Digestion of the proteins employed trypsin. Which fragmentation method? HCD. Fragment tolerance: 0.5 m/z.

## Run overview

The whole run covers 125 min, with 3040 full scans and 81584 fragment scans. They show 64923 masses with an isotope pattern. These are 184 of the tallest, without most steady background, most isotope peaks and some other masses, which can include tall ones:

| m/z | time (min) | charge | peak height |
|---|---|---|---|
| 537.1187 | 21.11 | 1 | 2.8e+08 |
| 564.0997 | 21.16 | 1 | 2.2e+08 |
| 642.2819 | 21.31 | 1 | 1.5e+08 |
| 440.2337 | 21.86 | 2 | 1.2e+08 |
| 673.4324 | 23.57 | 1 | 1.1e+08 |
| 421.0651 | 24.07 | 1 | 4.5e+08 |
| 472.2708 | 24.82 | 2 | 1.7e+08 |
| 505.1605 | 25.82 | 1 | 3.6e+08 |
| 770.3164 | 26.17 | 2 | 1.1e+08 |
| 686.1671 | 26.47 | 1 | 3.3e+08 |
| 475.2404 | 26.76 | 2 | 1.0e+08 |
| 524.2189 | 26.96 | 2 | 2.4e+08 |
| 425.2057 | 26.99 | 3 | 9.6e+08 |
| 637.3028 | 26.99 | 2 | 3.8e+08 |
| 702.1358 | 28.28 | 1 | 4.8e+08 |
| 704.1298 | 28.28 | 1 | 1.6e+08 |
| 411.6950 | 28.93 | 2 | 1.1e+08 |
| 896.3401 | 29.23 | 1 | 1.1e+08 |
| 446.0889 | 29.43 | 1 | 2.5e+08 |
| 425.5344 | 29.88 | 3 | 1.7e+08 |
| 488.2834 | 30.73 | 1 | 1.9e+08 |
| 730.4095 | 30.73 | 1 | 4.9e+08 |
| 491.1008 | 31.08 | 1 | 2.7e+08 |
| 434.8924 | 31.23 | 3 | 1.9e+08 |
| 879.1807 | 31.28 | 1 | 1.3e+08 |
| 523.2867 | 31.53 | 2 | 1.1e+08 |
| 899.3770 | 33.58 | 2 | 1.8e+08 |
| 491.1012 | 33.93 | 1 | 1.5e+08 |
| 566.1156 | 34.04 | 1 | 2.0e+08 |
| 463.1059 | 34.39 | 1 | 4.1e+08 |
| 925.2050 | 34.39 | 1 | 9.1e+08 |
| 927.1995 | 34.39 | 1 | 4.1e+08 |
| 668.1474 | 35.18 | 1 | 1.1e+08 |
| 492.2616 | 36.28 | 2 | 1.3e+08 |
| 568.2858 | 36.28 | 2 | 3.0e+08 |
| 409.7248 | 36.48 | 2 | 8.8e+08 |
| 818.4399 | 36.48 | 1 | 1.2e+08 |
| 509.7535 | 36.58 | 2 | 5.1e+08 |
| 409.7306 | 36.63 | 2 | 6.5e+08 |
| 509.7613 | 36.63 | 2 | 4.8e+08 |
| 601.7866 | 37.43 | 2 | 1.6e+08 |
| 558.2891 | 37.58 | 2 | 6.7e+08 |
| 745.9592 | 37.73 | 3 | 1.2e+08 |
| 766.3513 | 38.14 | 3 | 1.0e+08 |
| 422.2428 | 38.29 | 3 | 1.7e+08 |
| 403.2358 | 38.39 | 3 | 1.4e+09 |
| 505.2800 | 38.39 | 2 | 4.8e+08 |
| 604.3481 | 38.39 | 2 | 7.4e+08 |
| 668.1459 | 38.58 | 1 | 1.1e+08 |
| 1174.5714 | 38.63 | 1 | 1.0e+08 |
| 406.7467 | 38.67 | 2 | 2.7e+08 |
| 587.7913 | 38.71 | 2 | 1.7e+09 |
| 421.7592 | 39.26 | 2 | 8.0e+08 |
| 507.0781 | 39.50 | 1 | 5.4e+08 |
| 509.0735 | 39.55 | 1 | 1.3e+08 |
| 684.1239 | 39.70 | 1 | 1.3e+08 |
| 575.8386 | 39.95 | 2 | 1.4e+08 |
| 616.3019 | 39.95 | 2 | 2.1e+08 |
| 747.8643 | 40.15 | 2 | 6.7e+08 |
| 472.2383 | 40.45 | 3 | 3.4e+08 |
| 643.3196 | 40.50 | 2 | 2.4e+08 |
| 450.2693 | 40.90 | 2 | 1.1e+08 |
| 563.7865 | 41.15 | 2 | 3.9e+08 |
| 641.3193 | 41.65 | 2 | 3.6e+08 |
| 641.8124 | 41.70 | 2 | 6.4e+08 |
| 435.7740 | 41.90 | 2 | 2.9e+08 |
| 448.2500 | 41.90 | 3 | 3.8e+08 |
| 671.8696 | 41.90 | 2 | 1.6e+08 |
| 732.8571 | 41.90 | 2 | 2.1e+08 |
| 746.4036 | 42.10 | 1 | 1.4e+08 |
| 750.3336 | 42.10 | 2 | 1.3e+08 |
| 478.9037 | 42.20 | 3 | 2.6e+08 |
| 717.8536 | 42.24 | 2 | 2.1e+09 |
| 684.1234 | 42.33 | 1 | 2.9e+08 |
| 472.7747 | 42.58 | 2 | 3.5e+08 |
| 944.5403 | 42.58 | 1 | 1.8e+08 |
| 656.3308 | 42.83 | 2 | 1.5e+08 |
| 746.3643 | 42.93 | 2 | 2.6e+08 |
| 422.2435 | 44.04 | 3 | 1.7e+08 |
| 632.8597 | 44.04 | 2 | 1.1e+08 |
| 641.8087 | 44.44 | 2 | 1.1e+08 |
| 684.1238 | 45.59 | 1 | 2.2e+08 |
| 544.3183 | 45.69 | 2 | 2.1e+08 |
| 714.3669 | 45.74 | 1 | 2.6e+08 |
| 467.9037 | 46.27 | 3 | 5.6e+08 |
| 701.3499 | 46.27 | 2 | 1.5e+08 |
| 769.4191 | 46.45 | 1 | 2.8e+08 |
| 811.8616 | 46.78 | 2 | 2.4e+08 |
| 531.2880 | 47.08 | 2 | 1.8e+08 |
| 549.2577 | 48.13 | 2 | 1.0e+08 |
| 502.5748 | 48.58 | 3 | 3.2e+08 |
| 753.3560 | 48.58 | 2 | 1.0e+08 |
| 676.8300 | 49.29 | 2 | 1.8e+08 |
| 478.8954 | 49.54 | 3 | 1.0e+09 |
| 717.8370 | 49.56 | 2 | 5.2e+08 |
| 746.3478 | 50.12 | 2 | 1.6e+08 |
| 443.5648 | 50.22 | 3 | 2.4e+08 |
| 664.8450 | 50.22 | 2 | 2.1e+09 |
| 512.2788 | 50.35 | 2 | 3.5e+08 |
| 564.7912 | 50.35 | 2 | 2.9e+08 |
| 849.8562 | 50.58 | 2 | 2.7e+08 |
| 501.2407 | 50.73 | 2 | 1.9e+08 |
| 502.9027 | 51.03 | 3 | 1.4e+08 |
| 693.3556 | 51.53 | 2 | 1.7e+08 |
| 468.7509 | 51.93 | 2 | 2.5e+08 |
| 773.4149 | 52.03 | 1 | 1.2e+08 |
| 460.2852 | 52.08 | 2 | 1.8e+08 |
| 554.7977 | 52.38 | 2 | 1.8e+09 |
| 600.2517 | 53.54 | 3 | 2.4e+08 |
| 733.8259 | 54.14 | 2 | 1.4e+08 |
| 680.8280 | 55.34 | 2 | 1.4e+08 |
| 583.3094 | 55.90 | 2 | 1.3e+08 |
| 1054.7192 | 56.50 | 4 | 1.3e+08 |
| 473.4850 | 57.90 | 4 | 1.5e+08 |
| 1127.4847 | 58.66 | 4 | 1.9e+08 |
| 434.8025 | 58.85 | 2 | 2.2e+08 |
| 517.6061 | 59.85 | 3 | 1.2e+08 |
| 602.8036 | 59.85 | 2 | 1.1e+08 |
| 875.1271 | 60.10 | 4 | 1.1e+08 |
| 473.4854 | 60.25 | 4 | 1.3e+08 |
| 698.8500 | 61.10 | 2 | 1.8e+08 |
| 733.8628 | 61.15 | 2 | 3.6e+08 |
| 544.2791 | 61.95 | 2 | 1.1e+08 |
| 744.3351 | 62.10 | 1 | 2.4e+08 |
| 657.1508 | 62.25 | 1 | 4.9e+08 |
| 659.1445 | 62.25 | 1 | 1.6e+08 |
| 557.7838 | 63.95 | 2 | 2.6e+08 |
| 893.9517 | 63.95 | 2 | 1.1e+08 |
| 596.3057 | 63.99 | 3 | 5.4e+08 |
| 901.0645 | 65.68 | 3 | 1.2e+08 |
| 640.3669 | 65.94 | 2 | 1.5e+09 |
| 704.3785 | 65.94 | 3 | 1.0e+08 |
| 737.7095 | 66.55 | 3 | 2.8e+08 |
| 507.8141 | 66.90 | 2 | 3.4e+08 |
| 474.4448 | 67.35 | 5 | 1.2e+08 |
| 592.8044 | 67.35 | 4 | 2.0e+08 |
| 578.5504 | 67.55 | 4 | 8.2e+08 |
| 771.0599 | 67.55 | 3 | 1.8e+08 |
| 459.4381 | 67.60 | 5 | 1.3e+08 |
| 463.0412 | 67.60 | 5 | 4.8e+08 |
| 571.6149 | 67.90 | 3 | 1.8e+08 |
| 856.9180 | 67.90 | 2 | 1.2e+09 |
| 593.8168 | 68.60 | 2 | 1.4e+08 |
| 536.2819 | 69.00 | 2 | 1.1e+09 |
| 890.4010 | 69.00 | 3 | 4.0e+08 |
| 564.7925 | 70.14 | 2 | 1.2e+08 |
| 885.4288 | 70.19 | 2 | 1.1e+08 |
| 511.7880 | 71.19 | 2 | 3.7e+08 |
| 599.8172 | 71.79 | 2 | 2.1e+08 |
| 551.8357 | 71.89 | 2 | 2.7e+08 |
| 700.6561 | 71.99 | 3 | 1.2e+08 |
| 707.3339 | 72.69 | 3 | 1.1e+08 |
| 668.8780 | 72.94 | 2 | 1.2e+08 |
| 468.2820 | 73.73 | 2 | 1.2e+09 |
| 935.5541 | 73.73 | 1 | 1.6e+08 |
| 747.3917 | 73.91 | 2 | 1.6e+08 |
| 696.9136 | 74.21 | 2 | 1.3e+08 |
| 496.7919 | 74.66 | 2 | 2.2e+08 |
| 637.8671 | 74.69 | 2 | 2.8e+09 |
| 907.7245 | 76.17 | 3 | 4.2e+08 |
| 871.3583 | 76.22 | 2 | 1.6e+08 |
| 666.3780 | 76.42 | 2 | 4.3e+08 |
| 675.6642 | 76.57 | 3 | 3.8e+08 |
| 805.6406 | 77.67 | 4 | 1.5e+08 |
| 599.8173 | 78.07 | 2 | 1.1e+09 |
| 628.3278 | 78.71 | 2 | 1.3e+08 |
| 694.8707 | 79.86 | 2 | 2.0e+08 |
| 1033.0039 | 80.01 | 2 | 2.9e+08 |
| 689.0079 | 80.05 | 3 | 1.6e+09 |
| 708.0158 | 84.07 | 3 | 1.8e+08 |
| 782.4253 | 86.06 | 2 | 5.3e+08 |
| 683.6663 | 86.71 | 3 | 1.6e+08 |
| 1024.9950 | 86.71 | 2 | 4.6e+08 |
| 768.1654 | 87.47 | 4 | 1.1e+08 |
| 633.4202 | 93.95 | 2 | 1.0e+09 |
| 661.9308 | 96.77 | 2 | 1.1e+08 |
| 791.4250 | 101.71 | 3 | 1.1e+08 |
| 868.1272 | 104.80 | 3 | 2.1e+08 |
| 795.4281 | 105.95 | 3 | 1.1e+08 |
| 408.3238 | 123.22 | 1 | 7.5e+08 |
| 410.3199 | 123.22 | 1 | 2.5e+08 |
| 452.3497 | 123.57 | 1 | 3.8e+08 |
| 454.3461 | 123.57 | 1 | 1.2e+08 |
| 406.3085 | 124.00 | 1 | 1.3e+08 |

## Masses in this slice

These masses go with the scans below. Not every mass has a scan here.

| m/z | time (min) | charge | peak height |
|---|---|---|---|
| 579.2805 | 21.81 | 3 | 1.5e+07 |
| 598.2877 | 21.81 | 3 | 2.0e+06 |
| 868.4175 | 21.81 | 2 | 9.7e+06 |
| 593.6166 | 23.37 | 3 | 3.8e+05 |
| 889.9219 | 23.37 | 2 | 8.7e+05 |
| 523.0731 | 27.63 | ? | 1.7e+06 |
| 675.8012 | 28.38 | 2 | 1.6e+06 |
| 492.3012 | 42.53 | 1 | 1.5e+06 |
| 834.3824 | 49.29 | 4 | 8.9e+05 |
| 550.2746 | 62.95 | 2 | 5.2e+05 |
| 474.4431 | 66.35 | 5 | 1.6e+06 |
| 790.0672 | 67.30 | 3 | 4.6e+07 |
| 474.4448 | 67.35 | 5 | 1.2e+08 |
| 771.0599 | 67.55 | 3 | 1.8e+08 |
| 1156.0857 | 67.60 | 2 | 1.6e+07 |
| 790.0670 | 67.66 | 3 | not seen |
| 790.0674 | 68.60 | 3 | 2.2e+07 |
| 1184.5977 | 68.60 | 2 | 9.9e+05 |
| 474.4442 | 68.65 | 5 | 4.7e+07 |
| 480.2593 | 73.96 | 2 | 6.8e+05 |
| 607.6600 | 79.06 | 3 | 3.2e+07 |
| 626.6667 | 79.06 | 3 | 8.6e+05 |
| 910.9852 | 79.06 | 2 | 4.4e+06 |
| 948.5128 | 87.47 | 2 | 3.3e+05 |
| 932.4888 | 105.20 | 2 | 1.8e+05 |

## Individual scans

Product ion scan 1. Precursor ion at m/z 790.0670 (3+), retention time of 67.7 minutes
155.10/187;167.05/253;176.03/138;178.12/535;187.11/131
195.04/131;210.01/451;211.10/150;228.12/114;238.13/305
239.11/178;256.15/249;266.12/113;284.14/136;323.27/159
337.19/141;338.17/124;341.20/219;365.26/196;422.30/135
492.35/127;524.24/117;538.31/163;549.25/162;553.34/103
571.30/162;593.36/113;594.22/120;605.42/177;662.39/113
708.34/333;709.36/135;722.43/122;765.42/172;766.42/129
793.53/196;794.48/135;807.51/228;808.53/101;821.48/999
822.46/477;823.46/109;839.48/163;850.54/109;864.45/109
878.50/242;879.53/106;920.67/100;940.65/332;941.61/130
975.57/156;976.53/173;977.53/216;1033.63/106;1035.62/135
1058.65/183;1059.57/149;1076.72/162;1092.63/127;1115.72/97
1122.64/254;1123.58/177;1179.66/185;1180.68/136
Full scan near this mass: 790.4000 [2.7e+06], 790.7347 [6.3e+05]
Leading candidate: AVGHLDDLPGTLSDLSDLH[Carbamidomethyl]AHK
Confidence: 50%
Alternative assignments: AVGHLDDLPGTLSDLSDLHAH[Carbamidomethyl]K - 10%; AVGHLDDLPGTLSDLSD[Carbamidomethyl]LHAHK - 5%
The doubt is over which residue is modified.
Fragment assignments under the best match: y2 at 284.14, y3 2+ at 178.12, y4 at 549.25, y5 at 662.39, y7 at 864.45, y8 at 977.53, y9 at 1092.63, y10 at 1179.66, b3 at 228.12, b4 at 365.26, b6 at 593.36, b7 at 708.34, b8 at 821.48, b10 at 975.57, b11 at 1076.72, b7 isotope at 709.36, b8 isotope at 822.46, y10 isotope at 1180.68

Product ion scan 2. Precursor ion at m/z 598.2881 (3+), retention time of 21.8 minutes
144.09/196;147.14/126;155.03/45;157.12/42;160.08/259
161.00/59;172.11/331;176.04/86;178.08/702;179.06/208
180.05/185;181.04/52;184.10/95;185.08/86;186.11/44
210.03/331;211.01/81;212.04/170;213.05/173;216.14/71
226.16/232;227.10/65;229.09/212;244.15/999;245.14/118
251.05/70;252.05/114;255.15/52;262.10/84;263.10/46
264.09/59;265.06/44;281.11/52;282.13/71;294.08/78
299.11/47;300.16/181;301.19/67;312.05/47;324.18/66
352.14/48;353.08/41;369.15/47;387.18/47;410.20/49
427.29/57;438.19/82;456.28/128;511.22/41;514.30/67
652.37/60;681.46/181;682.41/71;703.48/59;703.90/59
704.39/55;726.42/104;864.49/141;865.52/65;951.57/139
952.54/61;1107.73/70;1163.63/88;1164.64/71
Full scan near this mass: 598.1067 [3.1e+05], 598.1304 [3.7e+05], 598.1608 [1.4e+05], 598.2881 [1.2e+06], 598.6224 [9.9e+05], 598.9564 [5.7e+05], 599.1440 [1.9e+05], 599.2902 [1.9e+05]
Leading candidate: [Carbamidomethyl]-GGGASPDSPNSKPQPDPK
Confidence: 70%
Fragment assignments: y1 at 147.14, y2 at 244.15, y4 at 456.28, y6 at 681.46, y10 at 1107.73, y13 2+ at 703.90, b2 at 172.11, b3 at 229.09, b4 at 300.16, b5 at 387.18, y2-H2O at 226.16, y4-H2O at 438.19, b4-H2O at 282.13, b5-H2O at 369.15, a2 at 144.09, y6 isotope at 682.41

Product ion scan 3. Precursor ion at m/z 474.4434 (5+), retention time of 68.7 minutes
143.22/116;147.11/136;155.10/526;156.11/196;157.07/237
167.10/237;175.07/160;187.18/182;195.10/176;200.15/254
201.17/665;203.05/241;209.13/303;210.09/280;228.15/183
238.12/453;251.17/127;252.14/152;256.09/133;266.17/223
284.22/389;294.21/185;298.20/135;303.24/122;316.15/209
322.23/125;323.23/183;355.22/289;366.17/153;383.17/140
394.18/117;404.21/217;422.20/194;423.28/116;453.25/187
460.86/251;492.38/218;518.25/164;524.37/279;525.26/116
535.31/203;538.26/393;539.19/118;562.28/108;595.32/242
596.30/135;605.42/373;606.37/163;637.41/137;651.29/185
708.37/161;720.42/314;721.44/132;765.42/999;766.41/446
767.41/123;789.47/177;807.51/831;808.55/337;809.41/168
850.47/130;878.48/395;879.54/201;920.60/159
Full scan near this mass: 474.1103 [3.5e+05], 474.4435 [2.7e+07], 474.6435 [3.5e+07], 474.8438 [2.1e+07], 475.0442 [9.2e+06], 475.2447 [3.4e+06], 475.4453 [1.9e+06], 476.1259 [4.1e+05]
Leading candidate: [Carbamidomethyl]-AVGHLDDLPGTLSDLSDLHAHK
Confidence: 60%
Alternative assignments: AVGH[Carbamidomethyl]LDDLPGTLSDLSDLHAHK - 15%
The doubt is over which residue is modified.
Fragment assignments under the best match: y1 at 147.11, y2 at 284.22, y3 at 355.22, y4 at 492.38, y5 at 605.42, y5 2+ at 303.24, y6 at 720.42, y7 at 807.51, y8 at 920.60, y8 2+ at 460.86, b2 at 228.15, b4 at 422.20, b5 at 535.31, b7 at 765.42, b8 at 878.48, y2-H2O at 266.17, y7-H2O at 789.47, a2 at 200.15, a8 at 850.47, b4-H2O or y7 2+ at 404.21, y5 isotope at 606.37, y6 isotope at 721.44, b7 isotope at 766.41, y7 isotope at 808.55, b8 isotope at 879.54

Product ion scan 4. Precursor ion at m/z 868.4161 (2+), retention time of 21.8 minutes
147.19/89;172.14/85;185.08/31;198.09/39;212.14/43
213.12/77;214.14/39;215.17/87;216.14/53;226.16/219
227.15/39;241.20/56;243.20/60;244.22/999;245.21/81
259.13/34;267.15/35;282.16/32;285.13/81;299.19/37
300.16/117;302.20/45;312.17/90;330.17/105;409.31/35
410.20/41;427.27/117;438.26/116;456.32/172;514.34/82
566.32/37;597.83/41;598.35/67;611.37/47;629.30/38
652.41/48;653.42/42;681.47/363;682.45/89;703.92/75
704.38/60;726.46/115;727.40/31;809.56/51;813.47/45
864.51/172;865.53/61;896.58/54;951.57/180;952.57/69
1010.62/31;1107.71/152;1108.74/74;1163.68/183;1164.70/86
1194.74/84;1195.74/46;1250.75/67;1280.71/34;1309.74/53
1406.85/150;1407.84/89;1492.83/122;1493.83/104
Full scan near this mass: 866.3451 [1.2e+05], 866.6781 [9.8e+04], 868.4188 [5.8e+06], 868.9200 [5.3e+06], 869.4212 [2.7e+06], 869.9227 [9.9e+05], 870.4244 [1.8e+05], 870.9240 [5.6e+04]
Leading candidate: GGGASPDSPNSKPQPDPK
Confidence: 99%
Fragment assignments: y1 at 147.19, y2 at 244.22, y4 at 456.32, y6 at 681.47, y7 at 809.56, y8 at 896.58, y9 at 1010.62, y10 at 1107.71, y11 at 1194.74, y11 2+ at 597.83, y12 at 1309.74, y13 at 1406.85, y13 2+ at 703.92, y14 at 1493.83, b3 at 172.14, b4 at 243.20, b5 at 330.17, b6 at 427.27, b8 at 629.30, b9 at 726.46, b14 at 1280.71, b16 at 1492.83, y4-H2O at 438.26, y5-H2O at 566.32, b5-H2O at 312.17, b6-H2O at 409.31, b8-H2O at 611.37, a4 at 215.17, a5 at 302.20, a7 at 514.34, y2-H2O or b4-NH3 at 226.16, y6 isotope at 682.45, b9 isotope at 727.40, y10 isotope at 1108.74, y11 isotope at 1195.74, y13 isotope at 1407.84

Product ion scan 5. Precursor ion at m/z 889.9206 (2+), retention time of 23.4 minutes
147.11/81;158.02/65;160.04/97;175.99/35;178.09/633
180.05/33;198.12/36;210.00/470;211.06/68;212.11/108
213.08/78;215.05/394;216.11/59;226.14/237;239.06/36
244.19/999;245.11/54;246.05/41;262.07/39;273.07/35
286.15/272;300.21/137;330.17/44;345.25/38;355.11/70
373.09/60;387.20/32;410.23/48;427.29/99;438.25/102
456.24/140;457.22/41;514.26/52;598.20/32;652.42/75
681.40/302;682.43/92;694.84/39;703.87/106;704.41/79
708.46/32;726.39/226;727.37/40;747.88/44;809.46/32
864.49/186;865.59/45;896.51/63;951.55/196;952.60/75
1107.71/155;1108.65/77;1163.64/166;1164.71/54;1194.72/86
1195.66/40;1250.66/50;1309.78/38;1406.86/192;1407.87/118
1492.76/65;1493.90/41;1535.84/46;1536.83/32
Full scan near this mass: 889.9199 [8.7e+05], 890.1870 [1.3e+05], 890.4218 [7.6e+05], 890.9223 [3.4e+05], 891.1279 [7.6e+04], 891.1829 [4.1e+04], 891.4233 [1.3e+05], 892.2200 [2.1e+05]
Relative to scan 4, the neutral mass is about 43.01 Da heavier. Shared peaks include scan 4's y6, y7, y8, y10, y11, y12, y13 and y13 2+. Shifted by that mass: scan 4's b3 to 215.05, b4 to 286.15, b5 to 373.09, b16 to 1535.84.
Leading candidate: [Carbamyl]-GGGASPDSPNSKPQPDPK
Confidence: 85%
Fragment assignments: y1 at 147.11, y2 at 244.19, y4 at 456.24, y6 at 681.40, y7 at 809.46, y8 at 896.51, y10 at 1107.71, y11 at 1194.72, y12 at 1309.78, y13 at 1406.86, y13 2+ at 703.87, b2 at 158.02, b3 at 215.05, b4 at 286.15, b5 at 373.09, b16 at 1535.84, y2-H2O at 226.14, y4-H2O at 438.25, y13-H2O 2+ at 694.84, b3-NH3 at 198.12, b5-H2O at 355.11, a5 at 345.25, y4 isotope at 457.22, y6 isotope at 682.43, y10 isotope at 1108.65, y13 isotope at 1407.87, b16 isotope at 1536.83

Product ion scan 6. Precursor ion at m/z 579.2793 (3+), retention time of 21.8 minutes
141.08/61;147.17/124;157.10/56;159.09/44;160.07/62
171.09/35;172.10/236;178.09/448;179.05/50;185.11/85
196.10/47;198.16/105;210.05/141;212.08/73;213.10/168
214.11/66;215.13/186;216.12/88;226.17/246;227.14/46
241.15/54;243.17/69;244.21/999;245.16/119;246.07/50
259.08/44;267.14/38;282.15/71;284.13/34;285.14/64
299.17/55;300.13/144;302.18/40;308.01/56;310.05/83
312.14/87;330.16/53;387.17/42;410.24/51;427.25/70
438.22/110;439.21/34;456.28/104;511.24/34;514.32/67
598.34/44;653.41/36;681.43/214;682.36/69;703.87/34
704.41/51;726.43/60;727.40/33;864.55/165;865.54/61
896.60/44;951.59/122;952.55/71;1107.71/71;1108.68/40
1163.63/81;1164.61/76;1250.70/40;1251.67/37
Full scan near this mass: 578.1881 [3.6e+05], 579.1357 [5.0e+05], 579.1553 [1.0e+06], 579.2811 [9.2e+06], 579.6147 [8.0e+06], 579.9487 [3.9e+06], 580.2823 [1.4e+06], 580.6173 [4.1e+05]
The same neutral mass as scan 4, at another charge and at about the same time. The peaks in common include that scan's b9, y1, y2, y4, y6, y8, y10 and y13 2+.
Leading candidate: GGGASPDSPNSKPQPDPK
Confidence: 99%
Fragment assignments: y1 at 147.17, y2 at 244.21, y4 at 456.28, y6 at 681.43, y8 at 896.60, y10 at 1107.71, y13 2+ at 703.87, b3 at 172.10, b4 at 243.17, b5 at 330.16, b6 at 427.25, b9 at 726.43, y2-H2O at 226.17, y4-H2O at 438.22, b5-H2O at 312.14, a4 at 215.13, a5 at 302.18, y6 isotope at 682.36, b9 isotope at 727.40, y10 isotope at 1108.68

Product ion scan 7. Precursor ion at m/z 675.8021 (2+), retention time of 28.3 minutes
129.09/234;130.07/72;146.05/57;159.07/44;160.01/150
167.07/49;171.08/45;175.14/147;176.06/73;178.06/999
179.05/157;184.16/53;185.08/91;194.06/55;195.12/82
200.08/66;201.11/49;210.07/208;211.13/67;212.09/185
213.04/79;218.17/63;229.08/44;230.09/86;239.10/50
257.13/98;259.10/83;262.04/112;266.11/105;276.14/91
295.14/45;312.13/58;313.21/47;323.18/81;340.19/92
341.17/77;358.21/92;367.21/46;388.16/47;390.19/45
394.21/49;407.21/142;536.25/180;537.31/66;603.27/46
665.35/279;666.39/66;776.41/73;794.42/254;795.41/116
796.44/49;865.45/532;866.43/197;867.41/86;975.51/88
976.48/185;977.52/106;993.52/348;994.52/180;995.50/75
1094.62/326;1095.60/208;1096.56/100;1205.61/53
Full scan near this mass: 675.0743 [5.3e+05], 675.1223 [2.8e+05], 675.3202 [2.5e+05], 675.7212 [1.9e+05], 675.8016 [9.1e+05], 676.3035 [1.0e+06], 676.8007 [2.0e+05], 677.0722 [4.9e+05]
Leading candidate: GAQTQAEEEMTR
Confidence: 99%
Fragment assignments: y1 at 175.14, y2 at 276.14, y3 at 407.21, y4 at 536.25, y5 at 665.35, y6 at 794.42, y7 at 865.45, y8 at 993.52, y9 at 1094.62, b2 at 129.09, b3 at 257.13, b4 at 358.21, y2-NH3 at 259.10, y3-NH3 at 390.19, y6-H2O at 776.41, y8-H2O at 975.51, y8-NH3 at 976.48, y10-NH3 at 1205.61, b3-H2O at 239.10, b4-H2O at 340.19, a3 at 229.08, y4 isotope at 537.31, y5 isotope at 666.39, y6 isotope at 795.41, y7 isotope at 866.43, y8-NH3 isotope at 977.52, y8 isotope at 994.52, y9 isotope at 1095.60

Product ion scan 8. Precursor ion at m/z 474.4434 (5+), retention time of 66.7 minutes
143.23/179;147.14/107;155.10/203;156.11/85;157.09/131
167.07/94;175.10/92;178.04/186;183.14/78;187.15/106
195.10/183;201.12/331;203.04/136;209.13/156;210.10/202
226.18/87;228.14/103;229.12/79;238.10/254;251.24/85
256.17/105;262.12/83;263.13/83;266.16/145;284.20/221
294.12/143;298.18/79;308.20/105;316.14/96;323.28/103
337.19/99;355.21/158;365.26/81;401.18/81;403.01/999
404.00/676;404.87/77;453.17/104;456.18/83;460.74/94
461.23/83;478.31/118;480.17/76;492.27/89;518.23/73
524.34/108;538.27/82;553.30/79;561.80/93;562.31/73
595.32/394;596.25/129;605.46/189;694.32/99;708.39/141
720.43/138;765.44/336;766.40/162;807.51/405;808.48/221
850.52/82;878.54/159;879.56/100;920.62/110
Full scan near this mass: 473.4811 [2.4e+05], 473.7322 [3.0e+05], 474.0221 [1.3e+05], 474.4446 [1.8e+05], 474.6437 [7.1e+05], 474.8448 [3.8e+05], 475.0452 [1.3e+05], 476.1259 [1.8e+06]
Leading candidate: AVGHLDD[Carbamidomethyl]LPGTLSDLSDLHAHK
Confidence: 30%
Alternative assignments: AVGHLD[Carbamidomethyl]DLPGTLSDLSDLHAHK - 30%; [Carbamidomethyl]-AVGHLDDLPGTLSDLSDLHAHK - 5%
The doubt is over which residue is modified.
Fragment assignments under the best match: y1 at 147.14, y2 at 284.20, y3 at 355.21, y4 at 492.27, y5 at 605.46, y6 at 720.43, y7 at 807.51, y8 at 920.62, y9 2+ at 518.23, b3 at 228.14, b4 at 365.26, b4 2+ at 183.14, b5 at 478.31, b7 at 765.44, b8 at 878.54, a2 at 143.23, a8 at 850.52, b7 isotope at 766.40, y7 isotope at 808.48, b8 isotope at 879.56

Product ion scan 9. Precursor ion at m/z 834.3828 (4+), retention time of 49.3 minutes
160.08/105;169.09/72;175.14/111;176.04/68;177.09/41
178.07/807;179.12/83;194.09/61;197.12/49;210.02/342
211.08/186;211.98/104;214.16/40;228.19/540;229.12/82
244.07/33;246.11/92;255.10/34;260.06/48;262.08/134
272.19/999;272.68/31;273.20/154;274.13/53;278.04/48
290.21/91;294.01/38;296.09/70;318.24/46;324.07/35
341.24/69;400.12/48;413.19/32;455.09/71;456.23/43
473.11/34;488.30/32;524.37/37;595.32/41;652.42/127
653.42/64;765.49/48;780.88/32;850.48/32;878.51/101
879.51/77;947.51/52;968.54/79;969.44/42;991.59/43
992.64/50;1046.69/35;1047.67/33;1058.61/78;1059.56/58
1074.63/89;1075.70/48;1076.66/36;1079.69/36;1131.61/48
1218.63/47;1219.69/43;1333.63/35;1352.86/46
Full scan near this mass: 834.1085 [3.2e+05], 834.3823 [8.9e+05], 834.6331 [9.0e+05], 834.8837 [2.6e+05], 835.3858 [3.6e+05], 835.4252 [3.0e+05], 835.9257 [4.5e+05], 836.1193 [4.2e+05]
Leading candidate: VQIPVSRPDPEPVSENEQDSYDEEAHDPR
Confidence: 99%
Fragment assignments: y1 at 175.14, y2 at 272.19, y3 2+ at 194.09, y4 at 524.37, y5 at 595.32, y8 at 968.54, y9 at 1131.61, y11 at 1333.63, b2 at 228.19, b3 at 341.24, b11 at 1218.63, b2-H2O at 210.02, y8 isotope at 969.44, b11 isotope at 1219.69

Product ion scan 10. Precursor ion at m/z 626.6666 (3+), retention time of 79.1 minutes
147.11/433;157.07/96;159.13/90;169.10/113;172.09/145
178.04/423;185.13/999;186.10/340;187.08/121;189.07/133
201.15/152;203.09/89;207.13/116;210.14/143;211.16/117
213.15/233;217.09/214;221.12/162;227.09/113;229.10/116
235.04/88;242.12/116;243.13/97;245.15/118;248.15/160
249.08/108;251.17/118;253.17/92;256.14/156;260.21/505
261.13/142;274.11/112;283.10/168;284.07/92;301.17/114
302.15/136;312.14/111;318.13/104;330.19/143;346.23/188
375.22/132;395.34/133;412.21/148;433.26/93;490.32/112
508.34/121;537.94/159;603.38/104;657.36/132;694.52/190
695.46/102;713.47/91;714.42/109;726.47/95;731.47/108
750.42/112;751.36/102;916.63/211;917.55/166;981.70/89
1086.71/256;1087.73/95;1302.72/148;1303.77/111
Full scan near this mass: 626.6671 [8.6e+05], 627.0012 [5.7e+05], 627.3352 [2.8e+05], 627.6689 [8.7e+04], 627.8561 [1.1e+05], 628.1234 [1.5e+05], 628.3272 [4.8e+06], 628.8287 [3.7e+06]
Leading candidate: VLDTFSEGLK[Carbamidomethyl]QLDDLK
Confidence: 85%
Fragment assignments: y1 at 147.11, y2 at 260.21, y3 at 375.22, y4 at 490.32, y5 at 603.38, y5 2+ at 302.15, y6 at 731.47, y7 at 916.63, y9 at 1086.71, y11 at 1302.72, b2 at 213.15, y6-NH3 at 714.42, a2 at 185.13, y9 isotope at 1087.73, y11 isotope at 1303.77

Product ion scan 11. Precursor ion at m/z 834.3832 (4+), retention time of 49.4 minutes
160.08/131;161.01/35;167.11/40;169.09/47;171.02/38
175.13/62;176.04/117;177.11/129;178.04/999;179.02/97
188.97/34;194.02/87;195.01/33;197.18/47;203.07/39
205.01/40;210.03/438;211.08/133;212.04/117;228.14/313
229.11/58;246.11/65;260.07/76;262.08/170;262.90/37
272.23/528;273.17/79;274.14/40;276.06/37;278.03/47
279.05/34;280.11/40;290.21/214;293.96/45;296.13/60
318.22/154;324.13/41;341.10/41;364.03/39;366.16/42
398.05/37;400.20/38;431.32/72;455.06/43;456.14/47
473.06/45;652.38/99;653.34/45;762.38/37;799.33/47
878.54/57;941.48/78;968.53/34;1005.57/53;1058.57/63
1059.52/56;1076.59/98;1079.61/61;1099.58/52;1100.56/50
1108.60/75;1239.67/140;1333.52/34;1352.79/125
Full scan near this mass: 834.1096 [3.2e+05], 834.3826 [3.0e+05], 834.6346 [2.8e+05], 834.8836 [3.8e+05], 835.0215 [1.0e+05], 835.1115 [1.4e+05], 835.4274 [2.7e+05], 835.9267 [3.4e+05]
The same precursor as scan 9 and at about the same time. Shared peaks include scan 9's b2, b3, y1, y2, y3 2+, y8 and y11.
Leading candidate: VQIPVSRPDPEPVSENEQDSYDEEAHDPR
Confidence: 90%
Fragment assignments: y1 at 175.13, y2 at 272.23, y3 2+ at 194.02, y8 at 968.53, y11 at 1333.52, b2 at 228.14, b3 at 341.10, b2-H2O at 210.03, b3-NH3 at 324.13, b7-H2O at 762.38

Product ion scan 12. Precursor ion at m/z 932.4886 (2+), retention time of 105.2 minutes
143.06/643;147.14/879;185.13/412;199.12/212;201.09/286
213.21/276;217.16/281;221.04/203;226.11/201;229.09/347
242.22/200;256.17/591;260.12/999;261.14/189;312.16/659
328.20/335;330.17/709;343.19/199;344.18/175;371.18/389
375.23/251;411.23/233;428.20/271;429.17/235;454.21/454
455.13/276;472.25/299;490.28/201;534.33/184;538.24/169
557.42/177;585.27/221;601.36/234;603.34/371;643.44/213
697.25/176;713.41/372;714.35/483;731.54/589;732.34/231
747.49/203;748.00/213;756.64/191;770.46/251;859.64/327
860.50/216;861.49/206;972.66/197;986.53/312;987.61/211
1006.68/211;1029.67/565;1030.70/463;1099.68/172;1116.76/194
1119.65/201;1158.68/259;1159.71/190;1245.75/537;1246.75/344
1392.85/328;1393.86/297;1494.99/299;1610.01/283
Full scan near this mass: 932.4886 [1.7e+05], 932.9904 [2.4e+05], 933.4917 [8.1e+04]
Compared with scan 10, this peptide measures about 14.02 Da lighter. Recurring here: scan 10's y1, y2, y3, y4, y5 and y6.
Leading candidate: [Carbamyl]-VLDTFSEGLKQLDDLK
Confidence: 90%
Fragment assignments: y1 at 147.14, y2 at 260.12, y3 at 375.23, y4 at 490.28, y5 at 603.34, y6 at 731.54, y8 at 972.66, y9 at 1029.67, y10 at 1158.68, y11 at 1245.75, y12 at 1392.85, y13 2+ at 747.49, b1 at 143.06, b2 at 256.17, b3 at 371.18, b4 at 472.25, y2-H2O at 242.22, y5-H2O at 585.27, y6-H2O at 713.41, y6-NH3 at 714.35, b4-H2O at 454.21, b5-H2O at 601.36, a3 at 343.19, y7 or b15 2+ at 859.64, y6 isotope at 732.34, y9 isotope at 1030.70, y10 isotope at 1159.71, y11 isotope at 1246.75, y12 isotope at 1393.86

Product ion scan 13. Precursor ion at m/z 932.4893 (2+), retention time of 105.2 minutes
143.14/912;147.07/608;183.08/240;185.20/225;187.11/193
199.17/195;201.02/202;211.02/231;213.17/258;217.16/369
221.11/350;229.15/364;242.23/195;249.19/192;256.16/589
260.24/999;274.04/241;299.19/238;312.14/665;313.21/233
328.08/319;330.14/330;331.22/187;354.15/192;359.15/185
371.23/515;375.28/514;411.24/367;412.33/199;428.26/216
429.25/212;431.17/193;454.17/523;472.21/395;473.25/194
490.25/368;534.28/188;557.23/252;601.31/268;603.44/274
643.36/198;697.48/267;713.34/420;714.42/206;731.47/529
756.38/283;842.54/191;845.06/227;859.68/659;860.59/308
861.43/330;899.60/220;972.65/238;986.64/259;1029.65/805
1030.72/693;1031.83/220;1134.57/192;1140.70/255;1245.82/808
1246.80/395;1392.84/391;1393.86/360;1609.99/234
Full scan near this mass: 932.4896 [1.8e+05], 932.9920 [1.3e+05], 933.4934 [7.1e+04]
The same precursor as scan 12 and at about the same time. Shared peaks include that scan's y3, y4, y5, y6, y8, y9, y11 and y12.
Leading candidate: [Carbamyl]-VLDTFSEGLKQLDDLK
Confidence: 90%
Fragment assignments: y1 at 147.07, y2 at 260.24, y3 at 375.28, y4 at 490.25, y5 at 603.44, y6 at 731.47, y7 at 859.68, y8 at 972.65, y9 at 1029.65, y11 at 1245.82, y12 at 1392.84, y15 2+ at 861.43, b1 at 143.14, b2 at 256.16, b3 at 371.23, b4 at 472.21, y2-H2O at 242.23, y7-NH3 at 842.54, y10-H2O at 1140.70, b4-H2O at 454.17, b5-H2O at 601.31, y7 isotope at 860.59, y11 isotope at 1246.80, y12 isotope at 1393.86

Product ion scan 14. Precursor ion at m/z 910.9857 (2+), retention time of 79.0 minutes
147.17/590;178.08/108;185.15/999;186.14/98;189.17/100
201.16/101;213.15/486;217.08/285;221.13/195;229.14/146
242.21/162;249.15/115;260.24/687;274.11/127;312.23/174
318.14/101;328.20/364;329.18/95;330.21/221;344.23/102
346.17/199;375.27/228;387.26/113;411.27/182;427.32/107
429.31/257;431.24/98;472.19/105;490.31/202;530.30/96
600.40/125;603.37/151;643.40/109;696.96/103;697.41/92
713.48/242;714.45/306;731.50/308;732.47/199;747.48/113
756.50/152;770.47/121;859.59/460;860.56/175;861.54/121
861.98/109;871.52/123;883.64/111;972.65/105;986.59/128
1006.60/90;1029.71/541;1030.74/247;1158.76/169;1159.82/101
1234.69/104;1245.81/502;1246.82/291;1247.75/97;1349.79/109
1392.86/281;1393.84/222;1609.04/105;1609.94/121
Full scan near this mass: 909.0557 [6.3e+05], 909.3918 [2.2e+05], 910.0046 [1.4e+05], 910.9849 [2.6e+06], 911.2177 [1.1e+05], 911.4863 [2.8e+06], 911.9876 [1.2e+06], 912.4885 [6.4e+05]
Relative to scan 10, this peptide measures about 57.02 Da lighter. Recurring here: scan 10's b2, y1, y2, y3, y4, y5 and y6. Shifted by that mass: scan 10's y7 to 859.59, y9 to 1029.71, y11 to 1245.81.
Leading candidate: VLDTFSEGLKQLDDLK
Confidence: 99%
Fragment assignments: y1 at 147.17, y2 at 260.24, y3 at 375.27, y4 at 490.31, y5 at 603.37, y6 at 731.50, y7 at 859.59, y8 at 972.65, y9 at 1029.71, y10 at 1158.76, y11 at 1245.81, y12 at 1392.86, y12 2+ at 696.96, y13 2+ at 747.48, b2 at 213.15, b3 at 328.20, b4 at 429.31, y2-H2O at 242.21, y6-H2O at 713.48, y6-NH3 at 714.45, b4-H2O at 411.27, a2 at 185.15, y7 isotope at 860.56, y9 isotope at 1030.74, y10 isotope at 1159.82, y11 isotope at 1246.82, y12 isotope at 1393.84

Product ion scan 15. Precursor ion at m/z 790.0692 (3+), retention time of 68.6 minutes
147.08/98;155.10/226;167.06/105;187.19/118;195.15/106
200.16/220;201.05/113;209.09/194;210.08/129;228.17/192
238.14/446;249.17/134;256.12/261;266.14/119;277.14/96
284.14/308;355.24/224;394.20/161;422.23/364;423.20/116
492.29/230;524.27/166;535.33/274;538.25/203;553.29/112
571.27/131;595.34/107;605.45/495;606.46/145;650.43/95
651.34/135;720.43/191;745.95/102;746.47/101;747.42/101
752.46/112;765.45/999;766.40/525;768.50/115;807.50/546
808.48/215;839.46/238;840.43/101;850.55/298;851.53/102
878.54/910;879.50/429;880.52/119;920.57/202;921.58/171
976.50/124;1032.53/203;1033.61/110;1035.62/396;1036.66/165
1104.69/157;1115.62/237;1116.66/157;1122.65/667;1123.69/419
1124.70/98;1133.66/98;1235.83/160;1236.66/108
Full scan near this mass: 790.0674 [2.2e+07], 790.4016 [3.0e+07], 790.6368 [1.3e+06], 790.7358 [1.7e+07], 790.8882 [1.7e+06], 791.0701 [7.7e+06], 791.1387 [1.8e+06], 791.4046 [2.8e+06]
Leading candidate: [Carbamidomethyl]-AVGHLDDLPGTLSDLSDLHAHK
Confidence: 60%
Alternative assignments: AVGH[Carbamidomethyl]LDDLPGTLSDLSDLHAHK - 15%
The doubt is over which residue is modified.
Fragment assignments under the best match: y1 at 147.08, y2 at 284.14, y3 at 355.24, y4 at 492.29, y5 at 605.45, y6 at 720.43, y7 at 807.50, y8 at 920.57, y9 at 1035.62, y10 at 1122.65, y11 at 1235.83, y14 2+ at 745.95, b2 at 228.17, b4 at 422.23, b5 at 535.33, b6 at 650.43, b7 at 765.45, b8 at 878.54, b10 at 1032.53, b11 at 1133.66, b7-H2O at 747.42, b11-H2O at 1115.62, a2 at 200.16, a8 at 850.55, b4 isotope at 423.20, y5 isotope at 606.46, b7 isotope at 766.40, y7 isotope at 808.48, b8 isotope at 879.50, b10 isotope at 1033.61, y9 isotope at 1036.66, b11-H2O isotope at 1116.66, y10 isotope at 1123.69, y11 isotope at 1236.66

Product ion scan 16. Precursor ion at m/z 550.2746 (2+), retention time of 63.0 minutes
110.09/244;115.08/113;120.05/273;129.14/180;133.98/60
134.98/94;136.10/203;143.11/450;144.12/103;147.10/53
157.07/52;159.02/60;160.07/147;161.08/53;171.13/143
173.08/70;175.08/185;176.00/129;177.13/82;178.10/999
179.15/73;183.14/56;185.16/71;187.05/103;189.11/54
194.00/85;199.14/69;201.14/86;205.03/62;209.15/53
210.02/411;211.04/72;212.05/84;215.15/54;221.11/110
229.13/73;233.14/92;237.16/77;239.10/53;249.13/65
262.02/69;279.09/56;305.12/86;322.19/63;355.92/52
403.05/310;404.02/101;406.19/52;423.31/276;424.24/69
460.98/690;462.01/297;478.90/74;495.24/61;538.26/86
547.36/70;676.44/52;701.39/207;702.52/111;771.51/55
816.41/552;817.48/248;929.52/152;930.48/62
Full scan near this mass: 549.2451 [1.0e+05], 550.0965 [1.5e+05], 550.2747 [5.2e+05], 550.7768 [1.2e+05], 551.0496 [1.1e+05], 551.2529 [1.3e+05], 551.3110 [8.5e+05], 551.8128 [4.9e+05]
Leading candidate: GLIDYDTFR
Confidence: 99%
Fragment assignments: y1 at 175.08, y2 at 322.19, y3 at 423.31, y4 at 538.26, y5 at 701.39, y6 at 816.41, y7 at 929.52, b2 at 171.13, y1-H2O at 157.07, y2-NH3 at 305.12, y3-NH3 at 406.19, a2 at 143.11, F immonium at 120.05, Y immonium at 136.10, y3 isotope at 424.24, y5 isotope at 702.52, y6 isotope at 817.48, y7 isotope at 930.48

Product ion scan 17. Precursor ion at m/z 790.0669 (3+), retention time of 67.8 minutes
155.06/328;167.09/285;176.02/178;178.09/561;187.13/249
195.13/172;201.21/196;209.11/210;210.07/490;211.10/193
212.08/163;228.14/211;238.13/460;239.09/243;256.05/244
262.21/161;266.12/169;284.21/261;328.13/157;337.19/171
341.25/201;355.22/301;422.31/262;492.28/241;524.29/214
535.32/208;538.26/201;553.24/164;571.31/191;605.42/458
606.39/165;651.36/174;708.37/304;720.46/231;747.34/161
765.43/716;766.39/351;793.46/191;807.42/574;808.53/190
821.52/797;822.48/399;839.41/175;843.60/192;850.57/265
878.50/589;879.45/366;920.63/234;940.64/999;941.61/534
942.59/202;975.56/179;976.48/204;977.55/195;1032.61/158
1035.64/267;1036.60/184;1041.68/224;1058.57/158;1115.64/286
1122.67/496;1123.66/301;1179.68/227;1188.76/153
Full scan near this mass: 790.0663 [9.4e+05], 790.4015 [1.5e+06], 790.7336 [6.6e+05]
Leading candidate: unknown

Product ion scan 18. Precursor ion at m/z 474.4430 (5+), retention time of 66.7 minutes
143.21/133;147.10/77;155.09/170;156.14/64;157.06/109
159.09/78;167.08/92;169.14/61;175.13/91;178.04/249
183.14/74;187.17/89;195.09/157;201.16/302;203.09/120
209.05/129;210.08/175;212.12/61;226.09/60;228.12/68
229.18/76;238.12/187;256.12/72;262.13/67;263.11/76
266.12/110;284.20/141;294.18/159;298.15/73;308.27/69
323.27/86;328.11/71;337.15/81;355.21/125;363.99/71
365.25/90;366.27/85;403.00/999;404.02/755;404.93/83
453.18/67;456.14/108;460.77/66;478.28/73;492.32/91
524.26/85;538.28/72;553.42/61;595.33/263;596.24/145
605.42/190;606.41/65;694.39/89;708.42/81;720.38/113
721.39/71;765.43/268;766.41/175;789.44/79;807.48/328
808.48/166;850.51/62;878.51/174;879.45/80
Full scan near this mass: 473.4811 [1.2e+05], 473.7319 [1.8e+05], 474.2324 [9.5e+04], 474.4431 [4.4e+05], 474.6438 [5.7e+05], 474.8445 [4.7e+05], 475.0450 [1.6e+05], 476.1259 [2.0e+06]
Leading candidate: no confident match

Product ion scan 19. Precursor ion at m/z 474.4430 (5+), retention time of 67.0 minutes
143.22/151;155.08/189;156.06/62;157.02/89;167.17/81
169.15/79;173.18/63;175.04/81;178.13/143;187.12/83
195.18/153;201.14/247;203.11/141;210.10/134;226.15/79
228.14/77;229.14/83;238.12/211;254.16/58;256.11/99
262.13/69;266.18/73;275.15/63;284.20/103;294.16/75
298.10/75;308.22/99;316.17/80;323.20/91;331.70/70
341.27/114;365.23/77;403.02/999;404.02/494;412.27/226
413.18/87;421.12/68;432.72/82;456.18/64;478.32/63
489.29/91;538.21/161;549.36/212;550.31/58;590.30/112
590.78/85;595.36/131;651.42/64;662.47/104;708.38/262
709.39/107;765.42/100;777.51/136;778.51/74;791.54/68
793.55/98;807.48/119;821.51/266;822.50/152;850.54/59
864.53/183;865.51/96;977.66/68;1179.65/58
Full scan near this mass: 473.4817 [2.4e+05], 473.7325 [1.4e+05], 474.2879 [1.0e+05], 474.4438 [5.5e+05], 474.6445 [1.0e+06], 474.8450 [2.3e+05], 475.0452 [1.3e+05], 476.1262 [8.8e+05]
Leading candidate: AVGHLDDLPGTLSDLSDLHAH[Carbamidomethyl]K
Confidence: 55%
Alternative assignments: AVGHLDDLPGTLSDLSDLH[Carbamidomethyl]AHK - 20%
The doubt is over which residue is modified.
Fragment assignments under the best match: y2 at 341.27, y3 at 412.27, y4 at 549.36, y4 2+ at 275.15, y5 at 662.47, y5 2+ at 331.70, y6 at 777.51, y7 at 864.53, y8 at 977.66, y10 at 1179.65, b3 at 228.14, b4 at 365.23, b5 at 478.32, b7 at 708.38, b8 at 821.51, b12 2+ at 595.36, y14-H2O 2+ at 765.42, b3-H2O at 210.10, a2 at 143.22, y3 isotope at 413.18, y4 isotope at 550.31, b7 isotope at 709.39, y6 isotope at 778.51, b8 isotope at 822.50, y7 isotope at 865.51

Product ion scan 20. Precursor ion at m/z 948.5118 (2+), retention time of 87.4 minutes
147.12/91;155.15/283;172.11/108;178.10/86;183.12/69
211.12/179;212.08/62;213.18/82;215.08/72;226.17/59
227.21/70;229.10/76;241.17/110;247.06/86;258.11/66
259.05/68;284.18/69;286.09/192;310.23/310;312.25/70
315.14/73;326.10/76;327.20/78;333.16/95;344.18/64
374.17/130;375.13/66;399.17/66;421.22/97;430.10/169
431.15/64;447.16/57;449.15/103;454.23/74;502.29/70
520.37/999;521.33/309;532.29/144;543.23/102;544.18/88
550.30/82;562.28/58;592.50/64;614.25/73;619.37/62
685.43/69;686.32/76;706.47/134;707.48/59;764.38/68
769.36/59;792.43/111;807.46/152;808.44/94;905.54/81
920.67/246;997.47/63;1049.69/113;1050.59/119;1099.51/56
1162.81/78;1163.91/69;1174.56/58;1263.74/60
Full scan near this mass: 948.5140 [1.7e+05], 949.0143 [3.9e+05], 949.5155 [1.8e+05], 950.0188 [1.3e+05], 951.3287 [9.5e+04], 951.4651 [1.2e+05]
Leading candidate: LAPGMYTLEITSVPLYK
Confidence: 99%
Fragment assignments: y1 at 147.12, y2 at 310.23, y4 at 520.37, y5 at 619.37, y6 at 706.47, y7 at 807.46, y8 at 920.67, y9 at 1049.69, y10 at 1162.81, y11 at 1263.74, y4-H2O at 502.29, y4 isotope at 521.33, y6 isotope at 707.48, y7 isotope at 808.44, y10 isotope at 1163.91

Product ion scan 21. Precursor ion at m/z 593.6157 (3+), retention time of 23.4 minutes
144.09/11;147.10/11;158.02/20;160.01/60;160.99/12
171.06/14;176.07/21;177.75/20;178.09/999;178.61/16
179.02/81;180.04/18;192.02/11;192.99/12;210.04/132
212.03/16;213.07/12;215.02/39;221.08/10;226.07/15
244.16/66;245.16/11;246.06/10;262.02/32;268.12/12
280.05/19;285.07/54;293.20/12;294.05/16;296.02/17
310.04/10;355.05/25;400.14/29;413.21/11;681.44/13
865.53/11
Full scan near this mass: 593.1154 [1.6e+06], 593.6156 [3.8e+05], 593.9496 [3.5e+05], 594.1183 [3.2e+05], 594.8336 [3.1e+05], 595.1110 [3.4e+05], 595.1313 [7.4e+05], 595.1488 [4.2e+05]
Leading candidate: [Carbamyl]-GGGASPDSPNSKPQPDPK
Confidence: 35%
Fragment assignments: y2 at 244.16, b2 at 158.02, b3 at 215.02, b5-H2O at 355.05, b5-H2O 2+ at 178.09

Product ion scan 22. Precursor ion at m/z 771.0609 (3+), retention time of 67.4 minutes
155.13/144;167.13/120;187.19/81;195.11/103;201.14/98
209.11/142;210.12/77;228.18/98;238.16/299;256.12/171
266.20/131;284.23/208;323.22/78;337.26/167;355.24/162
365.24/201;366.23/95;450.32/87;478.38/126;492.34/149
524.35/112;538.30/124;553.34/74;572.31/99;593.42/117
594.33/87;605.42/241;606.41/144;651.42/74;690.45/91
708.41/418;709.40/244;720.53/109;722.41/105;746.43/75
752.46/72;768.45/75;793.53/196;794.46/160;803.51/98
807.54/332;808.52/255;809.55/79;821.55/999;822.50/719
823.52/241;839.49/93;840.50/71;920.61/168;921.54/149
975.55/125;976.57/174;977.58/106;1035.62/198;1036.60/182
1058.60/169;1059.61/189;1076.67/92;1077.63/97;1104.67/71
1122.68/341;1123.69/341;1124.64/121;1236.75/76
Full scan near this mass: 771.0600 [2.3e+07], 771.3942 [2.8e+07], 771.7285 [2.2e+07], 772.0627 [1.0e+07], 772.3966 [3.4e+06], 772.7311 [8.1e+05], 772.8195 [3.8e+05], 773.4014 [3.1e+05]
Leading candidate: AVGHLDDLPGTLSDLSDLHAHK
Confidence: 99%
Fragment assignments: y2 at 284.23, y3 at 355.24, y4 at 492.34, y5 at 605.42, y6 at 720.53, y7 at 807.54, y8 at 920.61, y9 at 1035.62, y10 at 1122.68, b3 at 228.18, b4 at 365.24, b5 at 478.38, b6 at 593.42, b7 at 708.41, b8 at 821.55, b10 at 975.55, b11 at 1076.67, y2-H2O at 266.20, y10-H2O at 1104.67, b7-H2O at 690.45, b8-H2O at 803.51, b11-H2O at 1058.60, a5 at 450.32, y3-H2O or a4 at 337.26, a8 or y15-H2O 2+ at 793.53, b7 isotope at 709.40

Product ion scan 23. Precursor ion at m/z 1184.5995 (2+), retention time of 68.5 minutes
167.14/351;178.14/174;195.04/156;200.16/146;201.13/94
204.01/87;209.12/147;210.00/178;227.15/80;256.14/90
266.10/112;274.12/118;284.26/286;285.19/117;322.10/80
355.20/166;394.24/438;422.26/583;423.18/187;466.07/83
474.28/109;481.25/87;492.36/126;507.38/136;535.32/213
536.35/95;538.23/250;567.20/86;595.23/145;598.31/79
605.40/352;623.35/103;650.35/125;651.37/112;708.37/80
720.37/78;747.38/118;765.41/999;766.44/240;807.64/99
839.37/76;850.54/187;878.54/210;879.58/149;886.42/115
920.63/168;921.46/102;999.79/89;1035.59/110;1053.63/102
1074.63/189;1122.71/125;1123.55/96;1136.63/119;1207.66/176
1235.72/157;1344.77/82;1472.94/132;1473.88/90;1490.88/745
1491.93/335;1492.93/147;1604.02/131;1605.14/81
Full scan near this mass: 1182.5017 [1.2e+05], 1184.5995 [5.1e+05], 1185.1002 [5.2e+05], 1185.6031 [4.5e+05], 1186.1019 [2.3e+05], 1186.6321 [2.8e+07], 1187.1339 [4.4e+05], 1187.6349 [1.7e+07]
Compared with scan 22, the neutral mass is about 57.02 Da heavier. The peaks in common include that scan's y2, y3, y4, y5, y6, y8, y9 and y10. Moved by the same mass: scan 22's b3 to 285.19, b4 to 422.26, b5 to 535.32, b6 to 650.35, b7 to 765.41.
Leading candidate: [Carbamidomethyl]-AVGHLDDLPGTLSDLSDLHAHK
Confidence: 70%
Fragment assignments: y2 at 284.26, y3 at 355.20, y4 at 492.36, y5 at 605.40, y6 at 720.37, y8 at 920.63, y9 at 1035.59, y10 at 1122.71, y11 at 1235.72, y14 at 1490.88, y15 at 1604.02, b3 at 285.19, b4 at 422.26, b5 at 535.32, b6 at 650.35, b7 at 765.41, b8 at 878.54, y4-H2O at 474.28, b7-H2O at 747.38, a2 at 200.16, a4 at 394.24, a5 at 507.38, a8 at 850.54, b4 isotope at 423.18, b5 isotope at 536.35, b7 isotope at 766.44, b8 isotope at 879.58, y8 isotope at 921.46, y10 isotope at 1123.55, y14 isotope at 1491.93, y15 isotope at 1605.14

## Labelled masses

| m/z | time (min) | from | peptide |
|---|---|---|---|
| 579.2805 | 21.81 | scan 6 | GGGASPDSPNSKPQPDPK |
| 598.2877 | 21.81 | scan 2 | [Carbamidomethyl]-GGGASPDSPNSKPQPDPK (uncertain) |
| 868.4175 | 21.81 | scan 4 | GGGASPDSPNSKPQPDPK |
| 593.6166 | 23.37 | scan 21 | [Carbamyl]-GGGASPDSPNSKPQPDPK (only a guess) |
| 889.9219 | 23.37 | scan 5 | [Carbamyl]-GGGASPDSPNSKPQPDPK |
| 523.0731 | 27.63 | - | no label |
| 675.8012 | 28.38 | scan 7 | GAQTQAEEEMTR |
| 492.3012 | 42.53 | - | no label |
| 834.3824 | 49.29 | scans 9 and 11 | VQIPVSRPDPEPVSENEQDSYDEEAHDPR |
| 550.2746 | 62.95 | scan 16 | GLIDYDTFR |
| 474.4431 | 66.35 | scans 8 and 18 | AVGHLDD[Carbamidomethyl]LPGTLSDLSDLHAHK (only a guess) |
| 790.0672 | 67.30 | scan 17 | no label |
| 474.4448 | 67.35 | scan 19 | AVGHLDDLPGTLSDLSDLHAH[Carbamidomethyl]K (uncertain) |
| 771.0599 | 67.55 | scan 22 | AVGHLDDLPGTLSDLSDLHAHK |
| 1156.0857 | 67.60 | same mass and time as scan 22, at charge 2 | AVGHLDDLPGTLSDLSDLHAHK |
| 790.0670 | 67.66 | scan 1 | AVGHLDDLPGTLSDLSDLH[Carbamidomethyl]AHK (uncertain) |
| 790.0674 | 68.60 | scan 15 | [Carbamidomethyl]-AVGHLDDLPGTLSDLSDLHAHK (uncertain) |
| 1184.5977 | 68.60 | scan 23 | [Carbamidomethyl]-AVGHLDDLPGTLSDLSDLHAHK (uncertain) |
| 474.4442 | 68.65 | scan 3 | [Carbamidomethyl]-AVGHLDDLPGTLSDLSDLHAHK (uncertain) |
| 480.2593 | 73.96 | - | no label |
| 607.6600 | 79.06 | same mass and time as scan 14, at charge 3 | VLDTFSEGLKQLDDLK |
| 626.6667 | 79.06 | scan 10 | VLDTFSEGLK[Carbamidomethyl]QLDDLK |
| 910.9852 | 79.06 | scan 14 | VLDTFSEGLKQLDDLK |
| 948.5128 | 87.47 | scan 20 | LAPGMYTLEITSVPLYK |
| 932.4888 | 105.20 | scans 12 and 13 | [Carbamyl]-VLDTFSEGLKQLDDLK |